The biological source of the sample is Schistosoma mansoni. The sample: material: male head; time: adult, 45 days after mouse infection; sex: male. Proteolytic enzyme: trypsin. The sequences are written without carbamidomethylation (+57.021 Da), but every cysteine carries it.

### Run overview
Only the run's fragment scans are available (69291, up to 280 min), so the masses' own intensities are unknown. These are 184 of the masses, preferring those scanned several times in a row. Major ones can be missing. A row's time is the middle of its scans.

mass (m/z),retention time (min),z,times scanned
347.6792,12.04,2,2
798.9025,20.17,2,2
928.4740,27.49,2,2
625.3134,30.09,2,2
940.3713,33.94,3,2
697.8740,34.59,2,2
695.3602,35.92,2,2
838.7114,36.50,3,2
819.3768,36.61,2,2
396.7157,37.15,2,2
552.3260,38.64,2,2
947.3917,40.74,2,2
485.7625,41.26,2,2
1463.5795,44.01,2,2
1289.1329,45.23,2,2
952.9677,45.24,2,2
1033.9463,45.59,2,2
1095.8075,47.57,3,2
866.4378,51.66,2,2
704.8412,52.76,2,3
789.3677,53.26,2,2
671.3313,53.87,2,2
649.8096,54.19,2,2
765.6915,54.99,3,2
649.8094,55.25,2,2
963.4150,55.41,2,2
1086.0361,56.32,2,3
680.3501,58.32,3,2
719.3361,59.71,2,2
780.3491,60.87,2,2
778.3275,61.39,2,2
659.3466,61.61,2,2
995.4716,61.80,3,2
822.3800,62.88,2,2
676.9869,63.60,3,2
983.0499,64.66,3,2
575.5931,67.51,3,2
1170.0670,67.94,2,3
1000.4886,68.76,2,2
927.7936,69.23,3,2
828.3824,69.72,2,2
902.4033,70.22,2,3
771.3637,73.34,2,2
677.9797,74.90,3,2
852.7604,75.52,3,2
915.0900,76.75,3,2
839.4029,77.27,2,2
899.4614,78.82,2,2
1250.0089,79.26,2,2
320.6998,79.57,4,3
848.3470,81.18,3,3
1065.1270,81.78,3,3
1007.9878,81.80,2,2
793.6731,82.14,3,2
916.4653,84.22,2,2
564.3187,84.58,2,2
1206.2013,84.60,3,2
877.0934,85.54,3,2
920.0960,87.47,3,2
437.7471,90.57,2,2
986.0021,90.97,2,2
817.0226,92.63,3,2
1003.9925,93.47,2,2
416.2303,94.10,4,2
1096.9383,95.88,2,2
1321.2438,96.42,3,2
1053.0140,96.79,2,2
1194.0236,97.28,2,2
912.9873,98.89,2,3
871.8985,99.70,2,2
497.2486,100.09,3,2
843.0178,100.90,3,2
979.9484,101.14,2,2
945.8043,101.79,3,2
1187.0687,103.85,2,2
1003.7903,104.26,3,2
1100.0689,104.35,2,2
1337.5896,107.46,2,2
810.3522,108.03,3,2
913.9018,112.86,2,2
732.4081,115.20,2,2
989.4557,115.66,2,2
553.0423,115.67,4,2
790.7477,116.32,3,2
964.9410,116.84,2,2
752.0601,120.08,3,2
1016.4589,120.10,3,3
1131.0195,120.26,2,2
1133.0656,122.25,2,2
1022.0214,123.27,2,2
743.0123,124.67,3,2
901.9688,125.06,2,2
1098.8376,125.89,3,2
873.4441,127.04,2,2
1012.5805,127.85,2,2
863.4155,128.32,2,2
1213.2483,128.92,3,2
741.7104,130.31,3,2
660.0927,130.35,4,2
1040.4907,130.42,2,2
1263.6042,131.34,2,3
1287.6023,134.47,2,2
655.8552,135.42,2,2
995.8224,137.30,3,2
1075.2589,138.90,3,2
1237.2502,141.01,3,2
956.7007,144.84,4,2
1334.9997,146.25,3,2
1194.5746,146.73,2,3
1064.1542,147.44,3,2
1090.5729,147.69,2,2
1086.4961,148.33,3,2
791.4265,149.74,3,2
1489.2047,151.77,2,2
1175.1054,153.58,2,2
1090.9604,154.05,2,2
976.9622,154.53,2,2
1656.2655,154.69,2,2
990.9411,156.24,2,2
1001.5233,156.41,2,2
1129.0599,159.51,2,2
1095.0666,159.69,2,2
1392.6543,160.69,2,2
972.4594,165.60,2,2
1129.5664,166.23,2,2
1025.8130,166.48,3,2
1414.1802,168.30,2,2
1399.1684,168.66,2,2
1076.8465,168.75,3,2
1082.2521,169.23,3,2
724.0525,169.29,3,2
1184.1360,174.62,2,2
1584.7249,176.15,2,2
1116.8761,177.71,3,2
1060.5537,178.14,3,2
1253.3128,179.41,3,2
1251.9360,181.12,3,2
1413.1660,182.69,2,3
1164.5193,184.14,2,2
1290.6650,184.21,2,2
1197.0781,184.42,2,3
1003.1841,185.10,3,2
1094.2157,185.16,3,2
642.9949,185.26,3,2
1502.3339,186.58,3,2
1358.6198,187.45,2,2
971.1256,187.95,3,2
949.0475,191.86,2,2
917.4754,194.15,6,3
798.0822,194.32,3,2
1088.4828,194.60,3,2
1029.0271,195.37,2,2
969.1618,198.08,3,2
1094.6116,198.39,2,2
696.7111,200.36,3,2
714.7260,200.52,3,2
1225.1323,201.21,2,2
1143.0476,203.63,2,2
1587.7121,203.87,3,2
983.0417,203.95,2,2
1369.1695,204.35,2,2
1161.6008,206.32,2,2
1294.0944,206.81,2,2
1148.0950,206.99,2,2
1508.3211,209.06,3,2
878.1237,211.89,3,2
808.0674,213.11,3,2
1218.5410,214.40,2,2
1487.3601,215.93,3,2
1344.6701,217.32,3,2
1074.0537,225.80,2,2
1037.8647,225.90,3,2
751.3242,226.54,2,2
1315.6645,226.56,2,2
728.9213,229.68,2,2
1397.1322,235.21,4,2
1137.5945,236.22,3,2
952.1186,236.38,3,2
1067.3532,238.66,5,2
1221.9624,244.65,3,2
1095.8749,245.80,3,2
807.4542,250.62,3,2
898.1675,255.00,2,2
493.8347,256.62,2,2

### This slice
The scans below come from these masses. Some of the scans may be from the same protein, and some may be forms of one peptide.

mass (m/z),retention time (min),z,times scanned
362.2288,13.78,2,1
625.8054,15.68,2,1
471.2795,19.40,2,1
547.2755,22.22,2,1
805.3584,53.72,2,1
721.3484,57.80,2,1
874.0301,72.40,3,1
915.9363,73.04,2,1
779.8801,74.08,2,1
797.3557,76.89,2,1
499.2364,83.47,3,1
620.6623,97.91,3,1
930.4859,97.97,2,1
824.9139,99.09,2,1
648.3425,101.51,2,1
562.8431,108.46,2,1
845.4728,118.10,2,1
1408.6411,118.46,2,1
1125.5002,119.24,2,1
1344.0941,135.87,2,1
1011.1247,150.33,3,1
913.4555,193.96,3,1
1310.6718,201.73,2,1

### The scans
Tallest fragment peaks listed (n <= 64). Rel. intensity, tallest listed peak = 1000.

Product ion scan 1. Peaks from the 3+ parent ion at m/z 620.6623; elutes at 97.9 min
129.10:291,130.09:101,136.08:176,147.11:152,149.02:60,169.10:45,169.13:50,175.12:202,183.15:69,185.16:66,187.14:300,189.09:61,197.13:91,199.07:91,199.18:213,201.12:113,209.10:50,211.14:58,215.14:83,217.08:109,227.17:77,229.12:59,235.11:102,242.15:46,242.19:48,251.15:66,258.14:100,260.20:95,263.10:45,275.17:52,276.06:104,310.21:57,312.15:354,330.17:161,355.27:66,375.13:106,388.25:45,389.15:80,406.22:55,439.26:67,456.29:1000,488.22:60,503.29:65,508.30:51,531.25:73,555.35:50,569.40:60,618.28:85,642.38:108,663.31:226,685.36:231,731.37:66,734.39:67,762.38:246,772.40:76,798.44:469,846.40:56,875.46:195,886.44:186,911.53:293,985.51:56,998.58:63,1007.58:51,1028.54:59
Explained peaks: 129.10 -> y1-18, 130.09 -> y1-17, 147.11 -> y1, 169.13 -> b3-18^2, 242.19 -> b2, 258.14 -> y2-17, 275.17 -> y2, 355.27 -> b3, 375.13 -> int VCD, 388.25 -> y3, 389.15 -> int CDL, 488.22 -> int LVCD, 503.29 -> y4, 555.35 -> b5, 663.31 -> y5, 762.38 -> y6, 772.40 -> b7, 875.46 -> y7, 886.44 -> b8, 985.51 -> b9
Proposed peptide: KLIAEGCNVLVCDLQK
Posterior probability: 99%
Competing matches: none
From: 3-hydroxyacyl-CoA dehydrogenase type-2 (G4VHQ2)

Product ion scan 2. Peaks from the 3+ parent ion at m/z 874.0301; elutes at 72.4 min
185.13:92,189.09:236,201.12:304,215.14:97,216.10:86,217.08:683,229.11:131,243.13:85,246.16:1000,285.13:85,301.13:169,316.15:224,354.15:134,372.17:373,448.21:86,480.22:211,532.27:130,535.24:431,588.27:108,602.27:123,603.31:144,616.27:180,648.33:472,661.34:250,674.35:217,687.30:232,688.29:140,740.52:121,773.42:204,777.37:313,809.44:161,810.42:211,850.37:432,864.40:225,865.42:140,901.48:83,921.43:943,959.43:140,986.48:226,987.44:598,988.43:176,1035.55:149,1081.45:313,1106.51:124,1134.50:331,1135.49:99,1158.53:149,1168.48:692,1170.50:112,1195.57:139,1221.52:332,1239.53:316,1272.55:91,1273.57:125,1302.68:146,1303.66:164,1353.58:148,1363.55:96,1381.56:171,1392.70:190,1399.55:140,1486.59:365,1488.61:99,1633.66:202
Explained peaks: 189.09 -> a2, 201.12 -> int LS, 215.14 -> int EL-28, 216.10 -> y4-17^2, 217.08 -> b2, 243.13 -> int EL, 246.16 -> y2, 285.13 -> int HF, 301.13 -> int YH, 316.15 -> b3, 372.17 -> int YHA, 448.21 -> y4, 535.24 -> y5, 602.27 -> b10-18^2, 616.27 -> b5, 648.33 -> y6, 687.30 -> b6, 777.37 -> y7, 850.37 -> b7, 864.40 -> y8, 921.43 -> y9, 959.43 -> a8, 987.44 -> b8, 1081.45 -> y10, 1134.50 -> b9, 1168.48 -> y11, 1221.52 -> b10, 1239.53 -> y12, 1363.55 -> b11-18, 1381.56 -> b11, 1399.55 -> y13, 1486.59 -> y14, 1633.66 -> y15
Proposed peptide: SEVYHAYHFSCASCGSELSSDAR
Posterior probability: 99%
Competing matches: none
From: LIM domain-containing protein (A0A3Q0KRT5)

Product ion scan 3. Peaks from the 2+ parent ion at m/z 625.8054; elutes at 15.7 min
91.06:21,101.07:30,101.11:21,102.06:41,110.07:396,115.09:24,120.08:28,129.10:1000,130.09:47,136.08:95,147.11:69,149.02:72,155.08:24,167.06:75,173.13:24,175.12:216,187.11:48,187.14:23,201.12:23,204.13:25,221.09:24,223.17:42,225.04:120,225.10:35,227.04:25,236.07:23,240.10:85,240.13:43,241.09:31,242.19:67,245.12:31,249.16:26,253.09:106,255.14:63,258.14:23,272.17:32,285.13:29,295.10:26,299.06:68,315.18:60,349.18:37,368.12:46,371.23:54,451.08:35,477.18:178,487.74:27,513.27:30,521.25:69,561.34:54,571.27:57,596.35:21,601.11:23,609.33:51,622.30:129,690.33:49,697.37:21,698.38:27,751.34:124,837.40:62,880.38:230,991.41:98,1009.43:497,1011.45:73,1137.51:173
Explained peaks: 101.11 -> imm. K, 102.06 -> imm. E, 175.12 -> y1, 242.19 -> b2, 371.23 -> b3, 521.25 -> y4, 622.30 -> y5, 751.34 -> y6, 880.38 -> y7, 991.41 -> y8-18, 1009.43 -> y8, 1137.51 -> y9
Proposed peptide: LKEEETSCVR
Posterior probability: 99%
Competing matches: none
From: Transmembrane protein (A0A5K4F4A3)

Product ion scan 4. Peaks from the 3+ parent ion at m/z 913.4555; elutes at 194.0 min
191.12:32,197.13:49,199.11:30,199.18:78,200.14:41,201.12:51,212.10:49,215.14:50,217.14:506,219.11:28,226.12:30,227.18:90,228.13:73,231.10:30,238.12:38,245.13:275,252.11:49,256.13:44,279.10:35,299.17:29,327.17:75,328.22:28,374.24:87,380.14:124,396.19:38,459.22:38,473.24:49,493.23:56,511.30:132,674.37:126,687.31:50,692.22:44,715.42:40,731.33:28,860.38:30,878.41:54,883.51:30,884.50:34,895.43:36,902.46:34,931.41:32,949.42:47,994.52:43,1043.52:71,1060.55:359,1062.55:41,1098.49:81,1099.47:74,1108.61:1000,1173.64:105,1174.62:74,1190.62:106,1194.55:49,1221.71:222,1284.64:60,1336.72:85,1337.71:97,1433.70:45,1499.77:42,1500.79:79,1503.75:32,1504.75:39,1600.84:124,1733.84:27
Explained peaks: 217.14 -> a2, 238.12 -> int PTG-18, 245.13 -> b2, 256.13 -> int PTG, 299.17 -> int QIG, 327.17 -> int PTGA, 374.24 -> y3, 493.23 -> int TEVY, 511.30 -> y4, 674.37 -> y5, 902.46 -> y7, 1043.52 -> y9-17, 1060.55 -> y9, 1173.64 -> y10, 1284.64 -> y11-17, 1503.75 -> y13, 1504.75 -> y13 iso1, 1733.84 -> y15
Proposed peptide: MILPTGASSFTEAMQIGTEVYHNLK
Posterior probability: 90%
Competing matches: none
From: Enolase (ENO, Q27877)

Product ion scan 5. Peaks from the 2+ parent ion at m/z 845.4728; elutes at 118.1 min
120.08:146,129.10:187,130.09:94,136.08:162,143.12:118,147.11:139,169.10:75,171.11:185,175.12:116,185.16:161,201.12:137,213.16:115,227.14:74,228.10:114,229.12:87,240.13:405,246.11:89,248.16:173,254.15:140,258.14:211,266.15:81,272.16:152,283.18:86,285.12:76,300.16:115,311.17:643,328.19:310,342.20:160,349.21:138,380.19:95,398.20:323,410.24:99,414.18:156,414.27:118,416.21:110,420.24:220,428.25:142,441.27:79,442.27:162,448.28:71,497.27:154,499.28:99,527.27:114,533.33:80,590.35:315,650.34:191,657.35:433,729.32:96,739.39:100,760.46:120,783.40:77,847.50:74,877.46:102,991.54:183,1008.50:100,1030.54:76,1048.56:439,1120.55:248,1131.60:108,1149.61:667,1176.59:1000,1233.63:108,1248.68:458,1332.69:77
Explained peaks: 129.10 -> y1-18, 130.09 -> y1-17, 143.12 -> a2, 147.11 -> y1, 171.11 -> b2, 185.16 -> int IV-28, 201.12 -> int LS, 213.16 -> int IV, 240.13 -> b3-18, 248.16 -> y2, 254.15 -> int LSA-18, 258.14 -> b3, 272.16 -> int LSA, 311.17 -> b4-18, 349.21 -> y3, 414.27 -> a5, 420.24 -> y4, 442.27 -> b5, 533.33 -> y5, 590.35 -> y6, 760.46 -> y8, 991.54 -> y11, 1048.56 -> y12, 1131.60 -> y13-18, 1149.61 -> y13, 1248.68 -> y14
Proposed peptide: GLSAIVTGGSSGLGLATTK
Posterior probability: 99%
Competing matches: none
From: 3-hydroxyacyl-CoA dehydrogenase type-2 (G4VHQ2)
Probably co-isolated: SGTLGVPAMNISDSITK (2+), giving 246.11 -> b3, 416.21 -> b5, 448.28 -> y4, 650.34 -> y6, 877.46 -> y8, 1008.50 -> y9, 1176.59 -> y11, 1332.69 -> y13

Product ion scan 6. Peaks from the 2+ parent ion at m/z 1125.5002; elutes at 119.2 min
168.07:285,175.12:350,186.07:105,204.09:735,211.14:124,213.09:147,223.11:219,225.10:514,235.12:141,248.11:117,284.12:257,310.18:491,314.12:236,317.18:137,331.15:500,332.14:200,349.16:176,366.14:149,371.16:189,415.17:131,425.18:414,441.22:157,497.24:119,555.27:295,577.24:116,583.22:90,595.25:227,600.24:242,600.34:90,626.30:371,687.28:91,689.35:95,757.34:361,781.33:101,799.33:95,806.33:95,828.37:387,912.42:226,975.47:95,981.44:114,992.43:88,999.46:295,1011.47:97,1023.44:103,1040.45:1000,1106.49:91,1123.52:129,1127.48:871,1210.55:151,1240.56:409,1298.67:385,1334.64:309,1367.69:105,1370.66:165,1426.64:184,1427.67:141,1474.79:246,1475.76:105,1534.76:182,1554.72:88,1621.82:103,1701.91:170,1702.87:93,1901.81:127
Explained peaks: 213.09 -> int PD, 225.10 -> int HS, 235.12 -> int PH, 284.12 -> int PDA, 310.18 -> y2, 331.15 -> b3-18, 332.14 -> b3-17, 349.16 -> b3, 371.16 -> int SPDA, 415.17 -> int PDAM, 425.18 -> int HSAE, 441.22 -> y3, 555.27 -> y4, 600.24 -> int PDAMAN, 626.30 -> y5, 757.34 -> y6, 806.33 -> b8-18, 828.37 -> y7, 992.43 -> b9-18, 1023.44 -> y9-17, 1040.45 -> y9, 1106.49 -> b10-17, 1123.52 -> b10, 1127.48 -> y10, 1210.55 -> b11, 1240.56 -> y11, 1426.64 -> y12, 1901.81 -> y17
Proposed peptide: NPHSAESTWLSPDAMANMYK
Posterior probability: 99%
Competing matches: none
From: Enolase (ENO, Q27877)

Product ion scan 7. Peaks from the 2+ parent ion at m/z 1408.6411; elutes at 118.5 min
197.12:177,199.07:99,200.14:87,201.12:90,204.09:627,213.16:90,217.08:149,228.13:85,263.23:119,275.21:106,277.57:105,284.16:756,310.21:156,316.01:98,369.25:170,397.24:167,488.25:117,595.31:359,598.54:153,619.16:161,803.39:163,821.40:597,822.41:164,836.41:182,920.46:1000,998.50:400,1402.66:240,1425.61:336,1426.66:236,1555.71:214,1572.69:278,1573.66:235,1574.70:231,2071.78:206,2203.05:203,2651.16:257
Explained peaks: 199.07 -> int SE-18, 200.14 -> int AK, 201.12 -> int LS, 213.16 -> int VL, 217.08 -> int SE, 275.21 -> y2, 284.16 -> b3, 310.21 -> int PVL, 369.25 -> a4, 397.24 -> b4, 595.31 -> b6-18, 803.39 -> y8-18, 821.40 -> y8, 920.46 -> y9, 1425.61 -> y13, 1572.69 -> y14, 2651.16 -> b25-18
Proposed peptide: SPVLSELGSNCVFCETDVGSESDAKK via the M+1 peak
Posterior probability: 85%
Competing matches: SPVLSELGSN[Deamidated]CVFCETDVGSESDAKK (5%)
The 1 Da shift has two readings: isotope or deamidation.
From: 3-hydroxyacyl-CoA dehydrogenase type-2 (G4VHQ2)

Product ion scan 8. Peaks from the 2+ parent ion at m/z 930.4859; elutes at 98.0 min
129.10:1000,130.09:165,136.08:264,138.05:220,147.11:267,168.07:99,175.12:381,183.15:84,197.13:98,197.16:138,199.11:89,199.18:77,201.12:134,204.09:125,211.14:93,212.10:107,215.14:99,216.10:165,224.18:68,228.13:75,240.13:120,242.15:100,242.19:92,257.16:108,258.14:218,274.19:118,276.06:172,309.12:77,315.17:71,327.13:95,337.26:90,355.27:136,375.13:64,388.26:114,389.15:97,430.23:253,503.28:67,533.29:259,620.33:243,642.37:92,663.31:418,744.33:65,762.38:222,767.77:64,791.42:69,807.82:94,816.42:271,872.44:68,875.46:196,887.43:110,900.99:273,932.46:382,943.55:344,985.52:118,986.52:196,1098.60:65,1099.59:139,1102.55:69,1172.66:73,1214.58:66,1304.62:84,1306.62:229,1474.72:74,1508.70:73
Same neutral mass as scan 1, in a different charge state and at about the same time. Recurring here: scan 1's b3, b9, y1, y3, y4, y5, y6 and y7.
Explained peaks: 129.10 -> y1-18, 130.09 -> y1-17, 147.11 -> y1, 224.18 -> b2-18, 242.19 -> b2, 257.16 -> y2-18, 258.14 -> y2-17, 337.26 -> b3-18, 355.27 -> b3, 375.13 -> int VCD, 388.26 -> y3, 389.15 -> int CDL, 503.28 -> y4, 663.31 -> y5, 762.38 -> y6, 875.46 -> y7, 985.52 -> b9, 1098.60 -> b10
Proposed peptide: KLIAEGCNVLVCDLQK
Posterior probability: 99%
Competing matches: none
From: 3-hydroxyacyl-CoA dehydrogenase type-2 (G4VHQ2)

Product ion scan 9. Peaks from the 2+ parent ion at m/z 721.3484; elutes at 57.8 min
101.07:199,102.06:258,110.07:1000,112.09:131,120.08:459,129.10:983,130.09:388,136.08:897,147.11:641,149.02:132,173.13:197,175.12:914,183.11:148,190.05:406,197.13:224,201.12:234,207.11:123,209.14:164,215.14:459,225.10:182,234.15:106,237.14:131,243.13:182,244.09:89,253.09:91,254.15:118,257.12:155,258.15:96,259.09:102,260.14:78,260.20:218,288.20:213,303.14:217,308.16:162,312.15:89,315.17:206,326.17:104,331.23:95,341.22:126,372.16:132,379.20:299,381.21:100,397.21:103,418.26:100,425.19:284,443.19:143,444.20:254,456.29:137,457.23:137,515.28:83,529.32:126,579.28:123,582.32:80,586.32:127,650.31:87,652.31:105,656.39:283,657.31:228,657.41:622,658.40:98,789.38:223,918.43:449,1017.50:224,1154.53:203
Explained peaks: 102.06 -> imm. E, 110.07 -> imm. H, 112.09 -> imm. R-17, 120.08 -> imm. F, 175.12 -> y1, 260.14 -> a2, 425.19 -> b3, 652.31 -> y5, 789.38 -> y6, 918.43 -> y7, 1017.50 -> y8, 1154.53 -> y9
Proposed peptide: TWHVEHFVCAR
Posterior probability: 90%
Competing matches: none
From: LIM domain-containing protein (A0A3Q0KRT5)

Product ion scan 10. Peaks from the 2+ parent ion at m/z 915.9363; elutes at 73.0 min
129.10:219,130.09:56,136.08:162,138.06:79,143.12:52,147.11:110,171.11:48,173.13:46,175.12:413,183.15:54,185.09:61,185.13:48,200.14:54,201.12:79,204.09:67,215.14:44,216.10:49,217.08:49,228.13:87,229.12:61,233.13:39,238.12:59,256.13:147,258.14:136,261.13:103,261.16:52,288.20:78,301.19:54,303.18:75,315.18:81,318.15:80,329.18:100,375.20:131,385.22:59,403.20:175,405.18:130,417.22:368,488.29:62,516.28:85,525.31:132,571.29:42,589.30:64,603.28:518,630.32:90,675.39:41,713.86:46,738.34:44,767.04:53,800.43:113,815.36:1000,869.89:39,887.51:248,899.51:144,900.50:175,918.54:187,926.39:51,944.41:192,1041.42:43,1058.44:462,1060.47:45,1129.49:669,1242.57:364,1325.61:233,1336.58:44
Explained peaks: 143.12 -> int GL-28, 171.11 -> int GL, 175.12 -> y1, 185.13 -> b2, 216.10 -> int ASG, 233.13 -> int LM[Oxidation]-28, 258.14 -> int SGL, 261.13 -> int LM[Oxidation], 301.19 -> a4, 303.18 -> y2, 318.15 -> int GLM[Oxidation], 329.18 -> b4, 405.18 -> int SGLM[Oxidation], 417.22 -> y3, 525.31 -> b6-64, 571.29 -> b6-18, 589.30 -> b6, 603.28 -> y5, 815.36 -> y7, 926.39 -> y8-18, 944.41 -> y8, 1041.42 -> y9-17, 1058.44 -> y9, 1129.49 -> y10, 1242.57 -> y11, 1325.61 -> y12-64
Proposed peptide: LASGLM[Oxidation]IANEPDADNQR
Posterior probability: 99%
Competing matches: none
From: 3-hydroxyacyl-CoA dehydrogenase type-2 (G4VHQ2)

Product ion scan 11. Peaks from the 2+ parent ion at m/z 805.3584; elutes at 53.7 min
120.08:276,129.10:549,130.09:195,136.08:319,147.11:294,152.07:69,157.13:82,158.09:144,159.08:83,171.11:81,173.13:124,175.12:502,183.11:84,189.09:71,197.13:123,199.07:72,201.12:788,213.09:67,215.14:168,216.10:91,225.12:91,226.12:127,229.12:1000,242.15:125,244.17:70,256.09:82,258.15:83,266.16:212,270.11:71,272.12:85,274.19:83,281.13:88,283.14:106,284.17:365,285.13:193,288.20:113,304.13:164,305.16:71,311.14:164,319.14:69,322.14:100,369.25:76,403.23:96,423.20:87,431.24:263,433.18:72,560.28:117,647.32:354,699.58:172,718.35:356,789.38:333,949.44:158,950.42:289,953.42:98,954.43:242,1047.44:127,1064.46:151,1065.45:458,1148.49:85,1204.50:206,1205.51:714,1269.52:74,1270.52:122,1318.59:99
Explained peaks: 120.08 -> imm. F, 129.10 -> y1-18, 130.09 -> y1-17, 147.11 -> y1, 201.12 -> a2, 229.12 -> b2, 266.16 -> y2-18, 284.17 -> y2, 431.24 -> y3, 433.18 -> int IGM[Oxidation]D, 560.28 -> y4, 647.32 -> y5, 718.35 -> y6, 789.38 -> y7, 1047.44 -> y9-17, 1064.46 -> y9, 1204.50 -> y11-64
Proposed peptide: VEIGM[Oxidation]DCAASEFHK
Posterior probability: 90%
Competing matches: none
From: Enolase (ENO, Q27877)

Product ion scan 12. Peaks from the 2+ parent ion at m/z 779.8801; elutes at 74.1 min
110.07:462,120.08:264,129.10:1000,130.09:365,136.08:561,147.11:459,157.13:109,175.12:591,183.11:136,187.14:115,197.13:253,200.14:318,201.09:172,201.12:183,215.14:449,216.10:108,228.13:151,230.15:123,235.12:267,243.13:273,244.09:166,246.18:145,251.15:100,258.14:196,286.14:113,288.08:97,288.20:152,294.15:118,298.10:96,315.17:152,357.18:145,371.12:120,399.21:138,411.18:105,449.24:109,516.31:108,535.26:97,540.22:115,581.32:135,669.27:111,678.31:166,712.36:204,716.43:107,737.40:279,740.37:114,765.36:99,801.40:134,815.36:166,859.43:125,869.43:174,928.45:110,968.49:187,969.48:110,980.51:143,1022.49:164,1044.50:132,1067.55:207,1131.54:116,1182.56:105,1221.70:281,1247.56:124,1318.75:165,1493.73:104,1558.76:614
Explained peaks: 110.07 -> imm. H, 157.13 -> a2, 175.12 -> y1, 399.21 -> y3, 411.18 -> b4-17, 581.32 -> y5-64, 737.40 -> y7-64, 801.40 -> y7, 815.36 -> b8, 969.48 -> y8-18, 1044.50 -> y9, 1131.54 -> y10, 1182.56 -> y11-64, 1247.56 -> b12
Proposed peptide: LAQDSGWGVM[Oxidation]VSHR
Posterior probability: 90%
Competing matches: none
From: Enolase (ENO, Q27877)

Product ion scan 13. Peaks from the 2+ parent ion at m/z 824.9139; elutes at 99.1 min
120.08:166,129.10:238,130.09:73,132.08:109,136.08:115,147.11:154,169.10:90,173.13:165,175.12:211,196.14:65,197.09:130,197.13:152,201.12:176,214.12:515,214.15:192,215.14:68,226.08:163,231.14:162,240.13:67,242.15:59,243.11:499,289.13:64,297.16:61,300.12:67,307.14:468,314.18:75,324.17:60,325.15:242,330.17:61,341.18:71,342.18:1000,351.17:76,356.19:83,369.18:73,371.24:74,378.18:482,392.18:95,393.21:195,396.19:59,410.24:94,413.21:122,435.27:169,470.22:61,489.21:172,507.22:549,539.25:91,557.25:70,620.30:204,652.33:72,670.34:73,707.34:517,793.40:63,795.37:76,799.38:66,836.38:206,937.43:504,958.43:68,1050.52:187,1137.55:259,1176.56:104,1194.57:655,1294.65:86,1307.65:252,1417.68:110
Explained peaks: 129.10 -> y1-18, 130.09 -> y1-17, 147.11 -> y1, 173.13 -> int SL-28, 197.09 -> b2-17, 197.13 -> int LT-18, 201.12 -> int SL, 214.12 -> b2, 214.15 -> int QI-28, 215.14 -> int LT, 242.15 -> int QI, 243.11 -> int NQ, 289.13 -> y2-18, 307.14 -> y2, 314.18 -> a3, 324.17 -> b3-18, 325.15 -> b3-17, 330.17 -> int ESI, 342.18 -> b3, 356.19 -> int NQI, 378.18 -> y3, 489.21 -> y4-18, 507.22 -> y4, 620.30 -> y5, 707.34 -> y6, 836.38 -> y7, 937.43 -> y8, 1050.52 -> y9, 1137.55 -> y10, 1176.56 -> y11-18, 1194.57 -> y11, 1307.65 -> y12
Proposed peptide: VNQIGSLTESIEACK
Posterior probability: 99%
Competing matches: none
From: Enolase (ENO, Q27877)

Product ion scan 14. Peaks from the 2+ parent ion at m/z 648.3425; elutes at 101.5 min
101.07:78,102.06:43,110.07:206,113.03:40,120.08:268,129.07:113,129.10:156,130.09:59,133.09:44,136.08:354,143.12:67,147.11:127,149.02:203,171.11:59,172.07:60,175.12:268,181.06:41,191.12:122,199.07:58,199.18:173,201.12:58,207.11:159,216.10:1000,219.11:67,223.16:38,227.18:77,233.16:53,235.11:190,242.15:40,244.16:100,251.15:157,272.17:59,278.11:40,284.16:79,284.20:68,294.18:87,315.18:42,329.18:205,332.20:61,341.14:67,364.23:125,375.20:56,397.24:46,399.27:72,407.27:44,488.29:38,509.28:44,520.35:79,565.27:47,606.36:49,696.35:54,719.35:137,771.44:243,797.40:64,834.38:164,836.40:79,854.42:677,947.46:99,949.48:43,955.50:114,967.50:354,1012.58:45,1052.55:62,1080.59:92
Explained peaks: 136.08 -> imm. Y, 143.12 -> int IG-28, 171.11 -> int IG, 175.12 -> y1, 199.07 -> b2-17, 199.18 -> int LI-28, 216.10 -> b2, 227.18 -> int LI, 278.11 -> int YN, 284.20 -> int LIG, 329.18 -> b3, 696.35 -> y5, 797.40 -> y6, 854.42 -> y7, 967.50 -> y8, 1080.59 -> y9
Proposed peptide: TNLIGTYNMIR
Posterior probability: 99%
Competing matches: none
From: 3-hydroxyacyl-CoA dehydrogenase type-2 (G4VHQ2)

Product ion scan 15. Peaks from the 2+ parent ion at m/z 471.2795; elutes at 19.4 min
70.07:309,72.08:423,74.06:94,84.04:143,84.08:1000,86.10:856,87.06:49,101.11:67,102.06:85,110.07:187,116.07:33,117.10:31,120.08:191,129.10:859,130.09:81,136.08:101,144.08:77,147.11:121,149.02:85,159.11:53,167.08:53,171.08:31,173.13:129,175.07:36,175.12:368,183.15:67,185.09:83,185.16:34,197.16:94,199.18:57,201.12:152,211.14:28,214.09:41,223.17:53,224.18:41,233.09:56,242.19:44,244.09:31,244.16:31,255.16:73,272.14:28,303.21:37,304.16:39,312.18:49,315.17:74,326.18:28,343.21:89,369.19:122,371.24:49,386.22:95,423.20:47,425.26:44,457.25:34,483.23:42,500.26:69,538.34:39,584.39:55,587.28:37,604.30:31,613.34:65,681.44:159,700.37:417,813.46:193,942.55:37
Explained peaks: 70.07 -> imm. P, 84.08 -> imm. K-17, 86.10 -> imm. L/I, 87.06 -> imm. N, 101.11 -> a1, 175.12 -> y1, 224.18 -> b2-18, 242.19 -> b2, 272.14 -> y2-17, 315.17 -> int SLN, 369.19 -> y3-17, 386.22 -> y3, 483.23 -> y4-17, 500.26 -> y4, 613.34 -> y5, 700.37 -> y6, 813.46 -> y7
Proposed peptide: KLSLNPNR
Posterior probability: 99%
Competing matches: none
From: 3-hydroxyacyl-CoA dehydrogenase type-2 (G4VHQ2)

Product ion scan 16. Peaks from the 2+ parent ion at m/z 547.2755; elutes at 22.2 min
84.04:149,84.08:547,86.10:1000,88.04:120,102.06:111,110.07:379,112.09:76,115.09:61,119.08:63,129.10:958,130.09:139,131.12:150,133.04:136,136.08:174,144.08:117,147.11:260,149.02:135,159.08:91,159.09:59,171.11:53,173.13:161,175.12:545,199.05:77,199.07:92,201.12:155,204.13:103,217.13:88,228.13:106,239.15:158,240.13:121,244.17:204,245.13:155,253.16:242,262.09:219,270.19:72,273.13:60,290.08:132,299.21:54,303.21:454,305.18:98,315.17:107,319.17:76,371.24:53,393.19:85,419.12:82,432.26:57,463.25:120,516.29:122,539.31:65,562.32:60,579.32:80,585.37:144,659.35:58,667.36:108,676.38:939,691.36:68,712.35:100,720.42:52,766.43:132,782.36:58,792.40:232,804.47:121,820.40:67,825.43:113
Explained peaks: 84.04 -> imm. E-18, 84.08 -> imm. K-17, 86.10 -> imm. L/I, 102.06 -> imm. E, 112.09 -> imm. R-17, 133.04 -> a1, 175.12 -> y1, 245.13 -> y2-17, 262.09 -> a2, 290.08 -> b2, 319.17 -> y3, 432.26 -> y4, 579.32 -> y5, 659.35 -> y6-17, 676.38 -> y6, 804.47 -> y7
Proposed peptide: CEKPFLGSR
Posterior probability: 99%
Competing matches: none
From: LIM domain-containing protein (A0A3Q0KRT5)
Probably co-isolated: LGGVVQQHVR (2+), giving 171.11 -> b2, 228.13 -> b3, 539.31 -> y4, 667.36 -> y5, 766.43 -> y6

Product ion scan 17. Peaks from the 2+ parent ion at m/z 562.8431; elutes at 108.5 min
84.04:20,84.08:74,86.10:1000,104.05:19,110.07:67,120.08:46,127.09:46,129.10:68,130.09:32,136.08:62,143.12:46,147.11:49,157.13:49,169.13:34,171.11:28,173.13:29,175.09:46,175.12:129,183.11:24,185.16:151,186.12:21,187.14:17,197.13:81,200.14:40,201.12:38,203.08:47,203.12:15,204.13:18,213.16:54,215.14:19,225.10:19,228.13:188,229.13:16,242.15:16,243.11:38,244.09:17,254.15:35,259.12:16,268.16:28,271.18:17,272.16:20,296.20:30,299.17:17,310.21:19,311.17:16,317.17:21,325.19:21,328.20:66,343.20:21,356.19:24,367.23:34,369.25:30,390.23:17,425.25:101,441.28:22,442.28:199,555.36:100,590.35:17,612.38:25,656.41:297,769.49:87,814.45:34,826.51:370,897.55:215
Explained peaks: 86.10 -> imm. L/I, 143.12 -> int GI-28, 169.13 -> int PV-28, 171.11 -> int GI, 175.12 -> y1, 187.14 -> int LT-28, 197.13 -> int PV, 200.14 -> a3, 215.14 -> int LT, 228.13 -> b3, 229.13 -> y2-17, 242.15 -> int GIA, 254.15 -> int GLT-18, 268.16 -> int PVA, 271.18 -> a4, 272.16 -> int GLT, 299.17 -> b4, 310.21 -> int LPV, 328.20 -> y3-17, 343.20 -> int AGLT, 356.19 -> b5, 425.25 -> y4-17, 442.28 -> y4, 555.36 -> y5, 656.41 -> y6, 769.49 -> y7, 826.51 -> y8, 897.55 -> y9
Proposed peptide: GGIAGLTLPVAR
Posterior probability: 99%
Competing matches: none
From: 3-hydroxyacyl-CoA dehydrogenase type-2 (G4VHQ2)

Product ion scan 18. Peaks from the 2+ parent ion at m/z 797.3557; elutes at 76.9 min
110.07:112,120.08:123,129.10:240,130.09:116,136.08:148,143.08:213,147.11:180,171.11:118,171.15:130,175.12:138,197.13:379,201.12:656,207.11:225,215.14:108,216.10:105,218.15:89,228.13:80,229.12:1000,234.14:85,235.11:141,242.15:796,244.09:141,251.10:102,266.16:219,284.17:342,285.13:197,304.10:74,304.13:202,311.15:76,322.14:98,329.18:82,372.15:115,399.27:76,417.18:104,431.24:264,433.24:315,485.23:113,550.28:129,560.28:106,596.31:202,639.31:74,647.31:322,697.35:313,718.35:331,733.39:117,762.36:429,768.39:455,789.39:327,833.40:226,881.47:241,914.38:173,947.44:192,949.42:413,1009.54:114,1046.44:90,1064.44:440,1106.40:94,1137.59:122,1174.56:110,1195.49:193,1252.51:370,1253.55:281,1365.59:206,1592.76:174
Relative to scan 11, this peptide measures about 16.01 Da lighter. Shared peaks include scan 11's y1, y2, y3, y4, y5, y6, y7 and y9.
Explained peaks: 120.08 -> imm. F, 129.10 -> y1-18, 130.09 -> y1-17, 147.11 -> y1, 201.12 -> a2, 229.12 -> b2, 266.16 -> y2-18, 284.17 -> y2, 304.10 -> int GMD, 417.18 -> int IGMD, 431.24 -> y3, 560.28 -> y4, 647.31 -> y5, 718.35 -> y6, 789.39 -> y7, 949.42 -> y8, 1046.44 -> y9-18, 1064.44 -> y9, 1195.49 -> y10, 1252.51 -> y11, 1365.59 -> y12
Proposed peptide: VEIGMDCAASEFHK
Posterior probability: 99%
Competing matches: none
From: Enolase (ENO, Q27877)

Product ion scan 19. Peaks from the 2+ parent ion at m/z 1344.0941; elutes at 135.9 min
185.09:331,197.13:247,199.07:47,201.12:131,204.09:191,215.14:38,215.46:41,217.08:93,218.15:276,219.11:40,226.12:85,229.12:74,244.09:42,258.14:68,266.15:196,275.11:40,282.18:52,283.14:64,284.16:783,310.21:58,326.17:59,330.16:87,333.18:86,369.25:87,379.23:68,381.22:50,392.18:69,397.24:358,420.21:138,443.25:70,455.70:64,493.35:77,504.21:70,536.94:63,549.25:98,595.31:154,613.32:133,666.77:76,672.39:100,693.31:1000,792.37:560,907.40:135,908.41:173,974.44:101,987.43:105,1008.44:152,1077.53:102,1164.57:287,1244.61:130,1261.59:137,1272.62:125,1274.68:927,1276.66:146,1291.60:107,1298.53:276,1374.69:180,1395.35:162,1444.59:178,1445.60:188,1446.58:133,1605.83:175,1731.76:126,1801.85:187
Explained peaks: 185.09 -> b2, 197.13 -> int PV, 199.07 -> int SE-18, 201.12 -> y2-17, 217.08 -> int SE, 218.15 -> y2, 258.14 -> int LGS, 266.15 -> b3-18, 284.16 -> b3, 310.21 -> int PVL, 330.16 -> int LSE, 333.18 -> y3, 369.25 -> a4, 379.23 -> b4-18, 397.24 -> b4, 420.21 -> y4, 443.25 -> int LSEL, 549.25 -> y5, 595.31 -> b6-18, 613.32 -> b6, 693.31 -> y7, 792.37 -> y8, 907.40 -> y9, 1008.44 -> y10, 1444.59 -> y13, 1445.60 -> y13 iso1
Proposed peptide: SPVLSELGSNCVFCETDVGSESDAK
Posterior probability: 99%
Competing matches: none
From: 3-hydroxyacyl-CoA dehydrogenase type-2 (G4VHQ2)

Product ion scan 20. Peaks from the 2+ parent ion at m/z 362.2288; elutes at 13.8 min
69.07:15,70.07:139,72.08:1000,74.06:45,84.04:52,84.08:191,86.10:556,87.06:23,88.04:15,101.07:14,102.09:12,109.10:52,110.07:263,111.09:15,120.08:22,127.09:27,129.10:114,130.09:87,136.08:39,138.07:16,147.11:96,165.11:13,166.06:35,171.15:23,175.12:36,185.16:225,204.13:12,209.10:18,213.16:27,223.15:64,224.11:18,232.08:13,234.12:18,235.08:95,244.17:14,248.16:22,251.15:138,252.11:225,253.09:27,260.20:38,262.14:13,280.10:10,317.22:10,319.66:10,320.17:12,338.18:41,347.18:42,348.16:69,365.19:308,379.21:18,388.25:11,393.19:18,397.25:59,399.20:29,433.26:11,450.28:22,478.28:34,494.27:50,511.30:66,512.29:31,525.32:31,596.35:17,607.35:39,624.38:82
Explained peaks: 72.08 -> imm. V, 84.08 -> imm. K-17, 86.10 -> imm. L/I, 110.07 -> imm. H, 129.10 -> y1-18, 130.09 -> y1-17, 147.11 -> y1, 171.15 -> a2, 204.13 -> y2, 209.10 -> int HA, 317.22 -> y3, 379.21 -> int HALG, 388.25 -> y4, 525.32 -> y5, 607.35 -> y6-17, 624.38 -> y6
Proposed peptide: VVHALGK
Posterior probability: 99%
Competing matches: none
From: LIM domain-containing protein (A0A3Q0KRT5)

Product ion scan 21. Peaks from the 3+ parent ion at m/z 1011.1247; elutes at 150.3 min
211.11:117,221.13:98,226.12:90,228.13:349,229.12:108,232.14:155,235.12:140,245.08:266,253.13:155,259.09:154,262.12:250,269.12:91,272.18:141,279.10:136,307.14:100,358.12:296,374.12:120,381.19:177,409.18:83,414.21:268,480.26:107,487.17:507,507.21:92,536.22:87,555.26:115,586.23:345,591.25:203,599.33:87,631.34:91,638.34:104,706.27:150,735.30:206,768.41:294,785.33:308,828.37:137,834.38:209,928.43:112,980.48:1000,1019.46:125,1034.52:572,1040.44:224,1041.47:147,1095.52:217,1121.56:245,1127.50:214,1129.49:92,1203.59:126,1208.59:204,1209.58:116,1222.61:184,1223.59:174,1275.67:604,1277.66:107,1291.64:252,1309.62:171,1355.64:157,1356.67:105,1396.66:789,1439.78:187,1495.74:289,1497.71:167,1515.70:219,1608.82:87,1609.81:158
Compared with scan 6, the neutral mass is about 781.37 Da heavier. The peaks in common include scan 6's y4, y7, y9 and y10.
Explained peaks: 279.10 -> b2, 507.21 -> b4, 555.26 -> y4, 828.37 -> y7, 1040.44 -> y9, 1127.50 -> y10, 1129.49 -> b20-17^2
Proposed peptide: YDLDFKNPHSAESTWLSPDAMANMYK
Posterior probability: 60%
Competing matches: none
From: Enolase (ENO, Q27877), if the peptide is right

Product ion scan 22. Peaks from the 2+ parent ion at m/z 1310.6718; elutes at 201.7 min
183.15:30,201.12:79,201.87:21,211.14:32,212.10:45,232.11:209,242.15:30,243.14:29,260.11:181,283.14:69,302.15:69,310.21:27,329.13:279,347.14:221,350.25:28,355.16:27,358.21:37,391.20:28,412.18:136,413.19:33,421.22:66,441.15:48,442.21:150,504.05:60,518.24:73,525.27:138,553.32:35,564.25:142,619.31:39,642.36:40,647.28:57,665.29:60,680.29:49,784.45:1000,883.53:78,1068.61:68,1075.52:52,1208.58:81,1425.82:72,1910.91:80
Explained peaks: 183.15 -> int PL-28, 201.12 -> int SI, 211.14 -> int PL, 212.10 -> int PN, 232.11 -> a2, 243.14 -> int EL, 260.11 -> b2, 283.14 -> int PNA, 302.15 -> int PGF, 329.13 -> b3-18, 347.14 -> b3, 358.21 -> int PLF, 412.18 -> int PNAE, 442.21 -> b4-18, 525.27 -> int PNAEL, 564.25 -> int PGFFD, 642.36 -> int PLFNAV, 665.29 -> int PGFFDT, 784.45 -> y7, 883.53 -> y8, 1068.61 -> y10, 1425.82 -> y13
Proposed peptide: CVSIAPGFFDTPLFNAVPNAELLK
Posterior probability: 90%
Competing matches: none
From: 3-hydroxyacyl-CoA dehydrogenase type-2 (G4VHQ2)

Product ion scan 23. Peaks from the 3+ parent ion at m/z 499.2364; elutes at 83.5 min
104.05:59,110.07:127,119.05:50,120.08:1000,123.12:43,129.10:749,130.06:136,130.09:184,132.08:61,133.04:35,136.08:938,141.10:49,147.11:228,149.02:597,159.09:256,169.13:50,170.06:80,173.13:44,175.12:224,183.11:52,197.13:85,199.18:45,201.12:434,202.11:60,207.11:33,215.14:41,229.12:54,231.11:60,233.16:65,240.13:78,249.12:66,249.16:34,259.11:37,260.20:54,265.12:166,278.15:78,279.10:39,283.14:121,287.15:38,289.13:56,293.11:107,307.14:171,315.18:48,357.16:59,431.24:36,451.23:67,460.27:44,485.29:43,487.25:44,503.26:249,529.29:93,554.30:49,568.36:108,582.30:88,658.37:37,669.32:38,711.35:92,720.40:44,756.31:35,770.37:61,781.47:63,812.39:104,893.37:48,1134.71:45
Explained peaks: 120.08 -> imm. F, 129.10 -> y1-18, 130.09 -> y1-17, 133.04 -> imm. C(cam), 136.08 -> imm. Y, 147.11 -> y1, 283.14 -> a2, 289.13 -> y2-18, 307.14 -> y2, 357.16 -> int PVC, 503.26 -> y4
Proposed peptide: FYEFDYKPVCK
Posterior probability: 90%
Competing matches: none
From: LIM domain-containing protein (A0A3Q0KRT5)

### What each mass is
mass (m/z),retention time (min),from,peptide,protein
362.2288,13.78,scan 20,VVHALGK,LIM domain-containing protein (A0A3Q0KRT5)
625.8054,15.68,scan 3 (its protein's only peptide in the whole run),LKEEETSCVR,Transmembrane protein (A0A5K4F4A3) (rests on one peptide)
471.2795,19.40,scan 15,KLSLNPNR,3-hydroxyacyl-CoA dehydrogenase type-2 (G4VHQ2)
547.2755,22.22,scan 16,CEKPFLGSR,LIM domain-containing protein (A0A3Q0KRT5)
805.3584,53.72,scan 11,VEIGM[Oxidation]DCAASEFHK,ENO
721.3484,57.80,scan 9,TWHVEHFVCAR,LIM domain-containing protein (A0A3Q0KRT5)
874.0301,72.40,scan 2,SEVYHAYHFSCASCGSELSSDAR,LIM domain-containing protein (A0A3Q0KRT5)
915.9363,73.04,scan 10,LASGLM[Oxidation]IANEPDADNQR,3-hydroxyacyl-CoA dehydrogenase type-2 (G4VHQ2)
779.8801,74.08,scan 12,LAQDSGWGVM[Oxidation]VSHR,ENO
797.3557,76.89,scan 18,VEIGMDCAASEFHK,ENO
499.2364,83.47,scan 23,FYEFDYKPVCK,LIM domain-containing protein (A0A3Q0KRT5)
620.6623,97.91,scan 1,KLIAEGCNVLVCDLQK,3-hydroxyacyl-CoA dehydrogenase type-2 (G4VHQ2)
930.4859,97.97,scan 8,KLIAEGCNVLVCDLQK,3-hydroxyacyl-CoA dehydrogenase type-2 (G4VHQ2)
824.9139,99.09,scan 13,VNQIGSLTESIEACK,ENO
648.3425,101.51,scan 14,TNLIGTYNMIR,3-hydroxyacyl-CoA dehydrogenase type-2 (G4VHQ2)
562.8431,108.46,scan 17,GGIAGLTLPVAR,3-hydroxyacyl-CoA dehydrogenase type-2 (G4VHQ2)
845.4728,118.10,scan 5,GLSAIVTGGSSGLGLATTK,3-hydroxyacyl-CoA dehydrogenase type-2 (G4VHQ2)
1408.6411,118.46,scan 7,SPVLSELGSNCVFCETDVGSESDAKK via the M+1 peak,3-hydroxyacyl-CoA dehydrogenase type-2 (G4VHQ2)
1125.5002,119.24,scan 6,NPHSAESTWLSPDAMANMYK,ENO
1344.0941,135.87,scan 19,SPVLSELGSNCVFCETDVGSESDAK,3-hydroxyacyl-CoA dehydrogenase type-2 (G4VHQ2)
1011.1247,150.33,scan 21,YDLDFKNPHSAESTWLSPDAMANMYK (uncertain),"ENO, if the peptide is right"
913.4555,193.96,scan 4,MILPTGASSFTEAMQIGTEVYHNLK,ENO
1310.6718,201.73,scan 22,CVSIAPGFFDTPLFNAVPNAELLK,3-hydroxyacyl-CoA dehydrogenase type-2 (G4VHQ2)

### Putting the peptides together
- Scans 1, 5, 7, 8, 10, 14, 15, 17, 19 and 22: 9 peptides of 3-hydroxyacyl-CoA dehydrogenase type-2 (G4VHQ2). These scans cover residues 7-67, 114-141, 167-178 and 187-218 of its 253 residues.
- Scans 2, 9, 16, 20 and 23: 5 peptides of LIM domain-containing protein (A0A3Q0KRT5). These scans cover residues 182-204, 235-261 and 322-332 of its 354 residues.
- Scans 4, 6, 11, 12, 13 and 18: 5 peptides of Enolase (ENO, Q27877). These scans cover residues 169-193, 240-253, 263-282 and 345-373 of its 434 residues. Scan 21 may belong here too.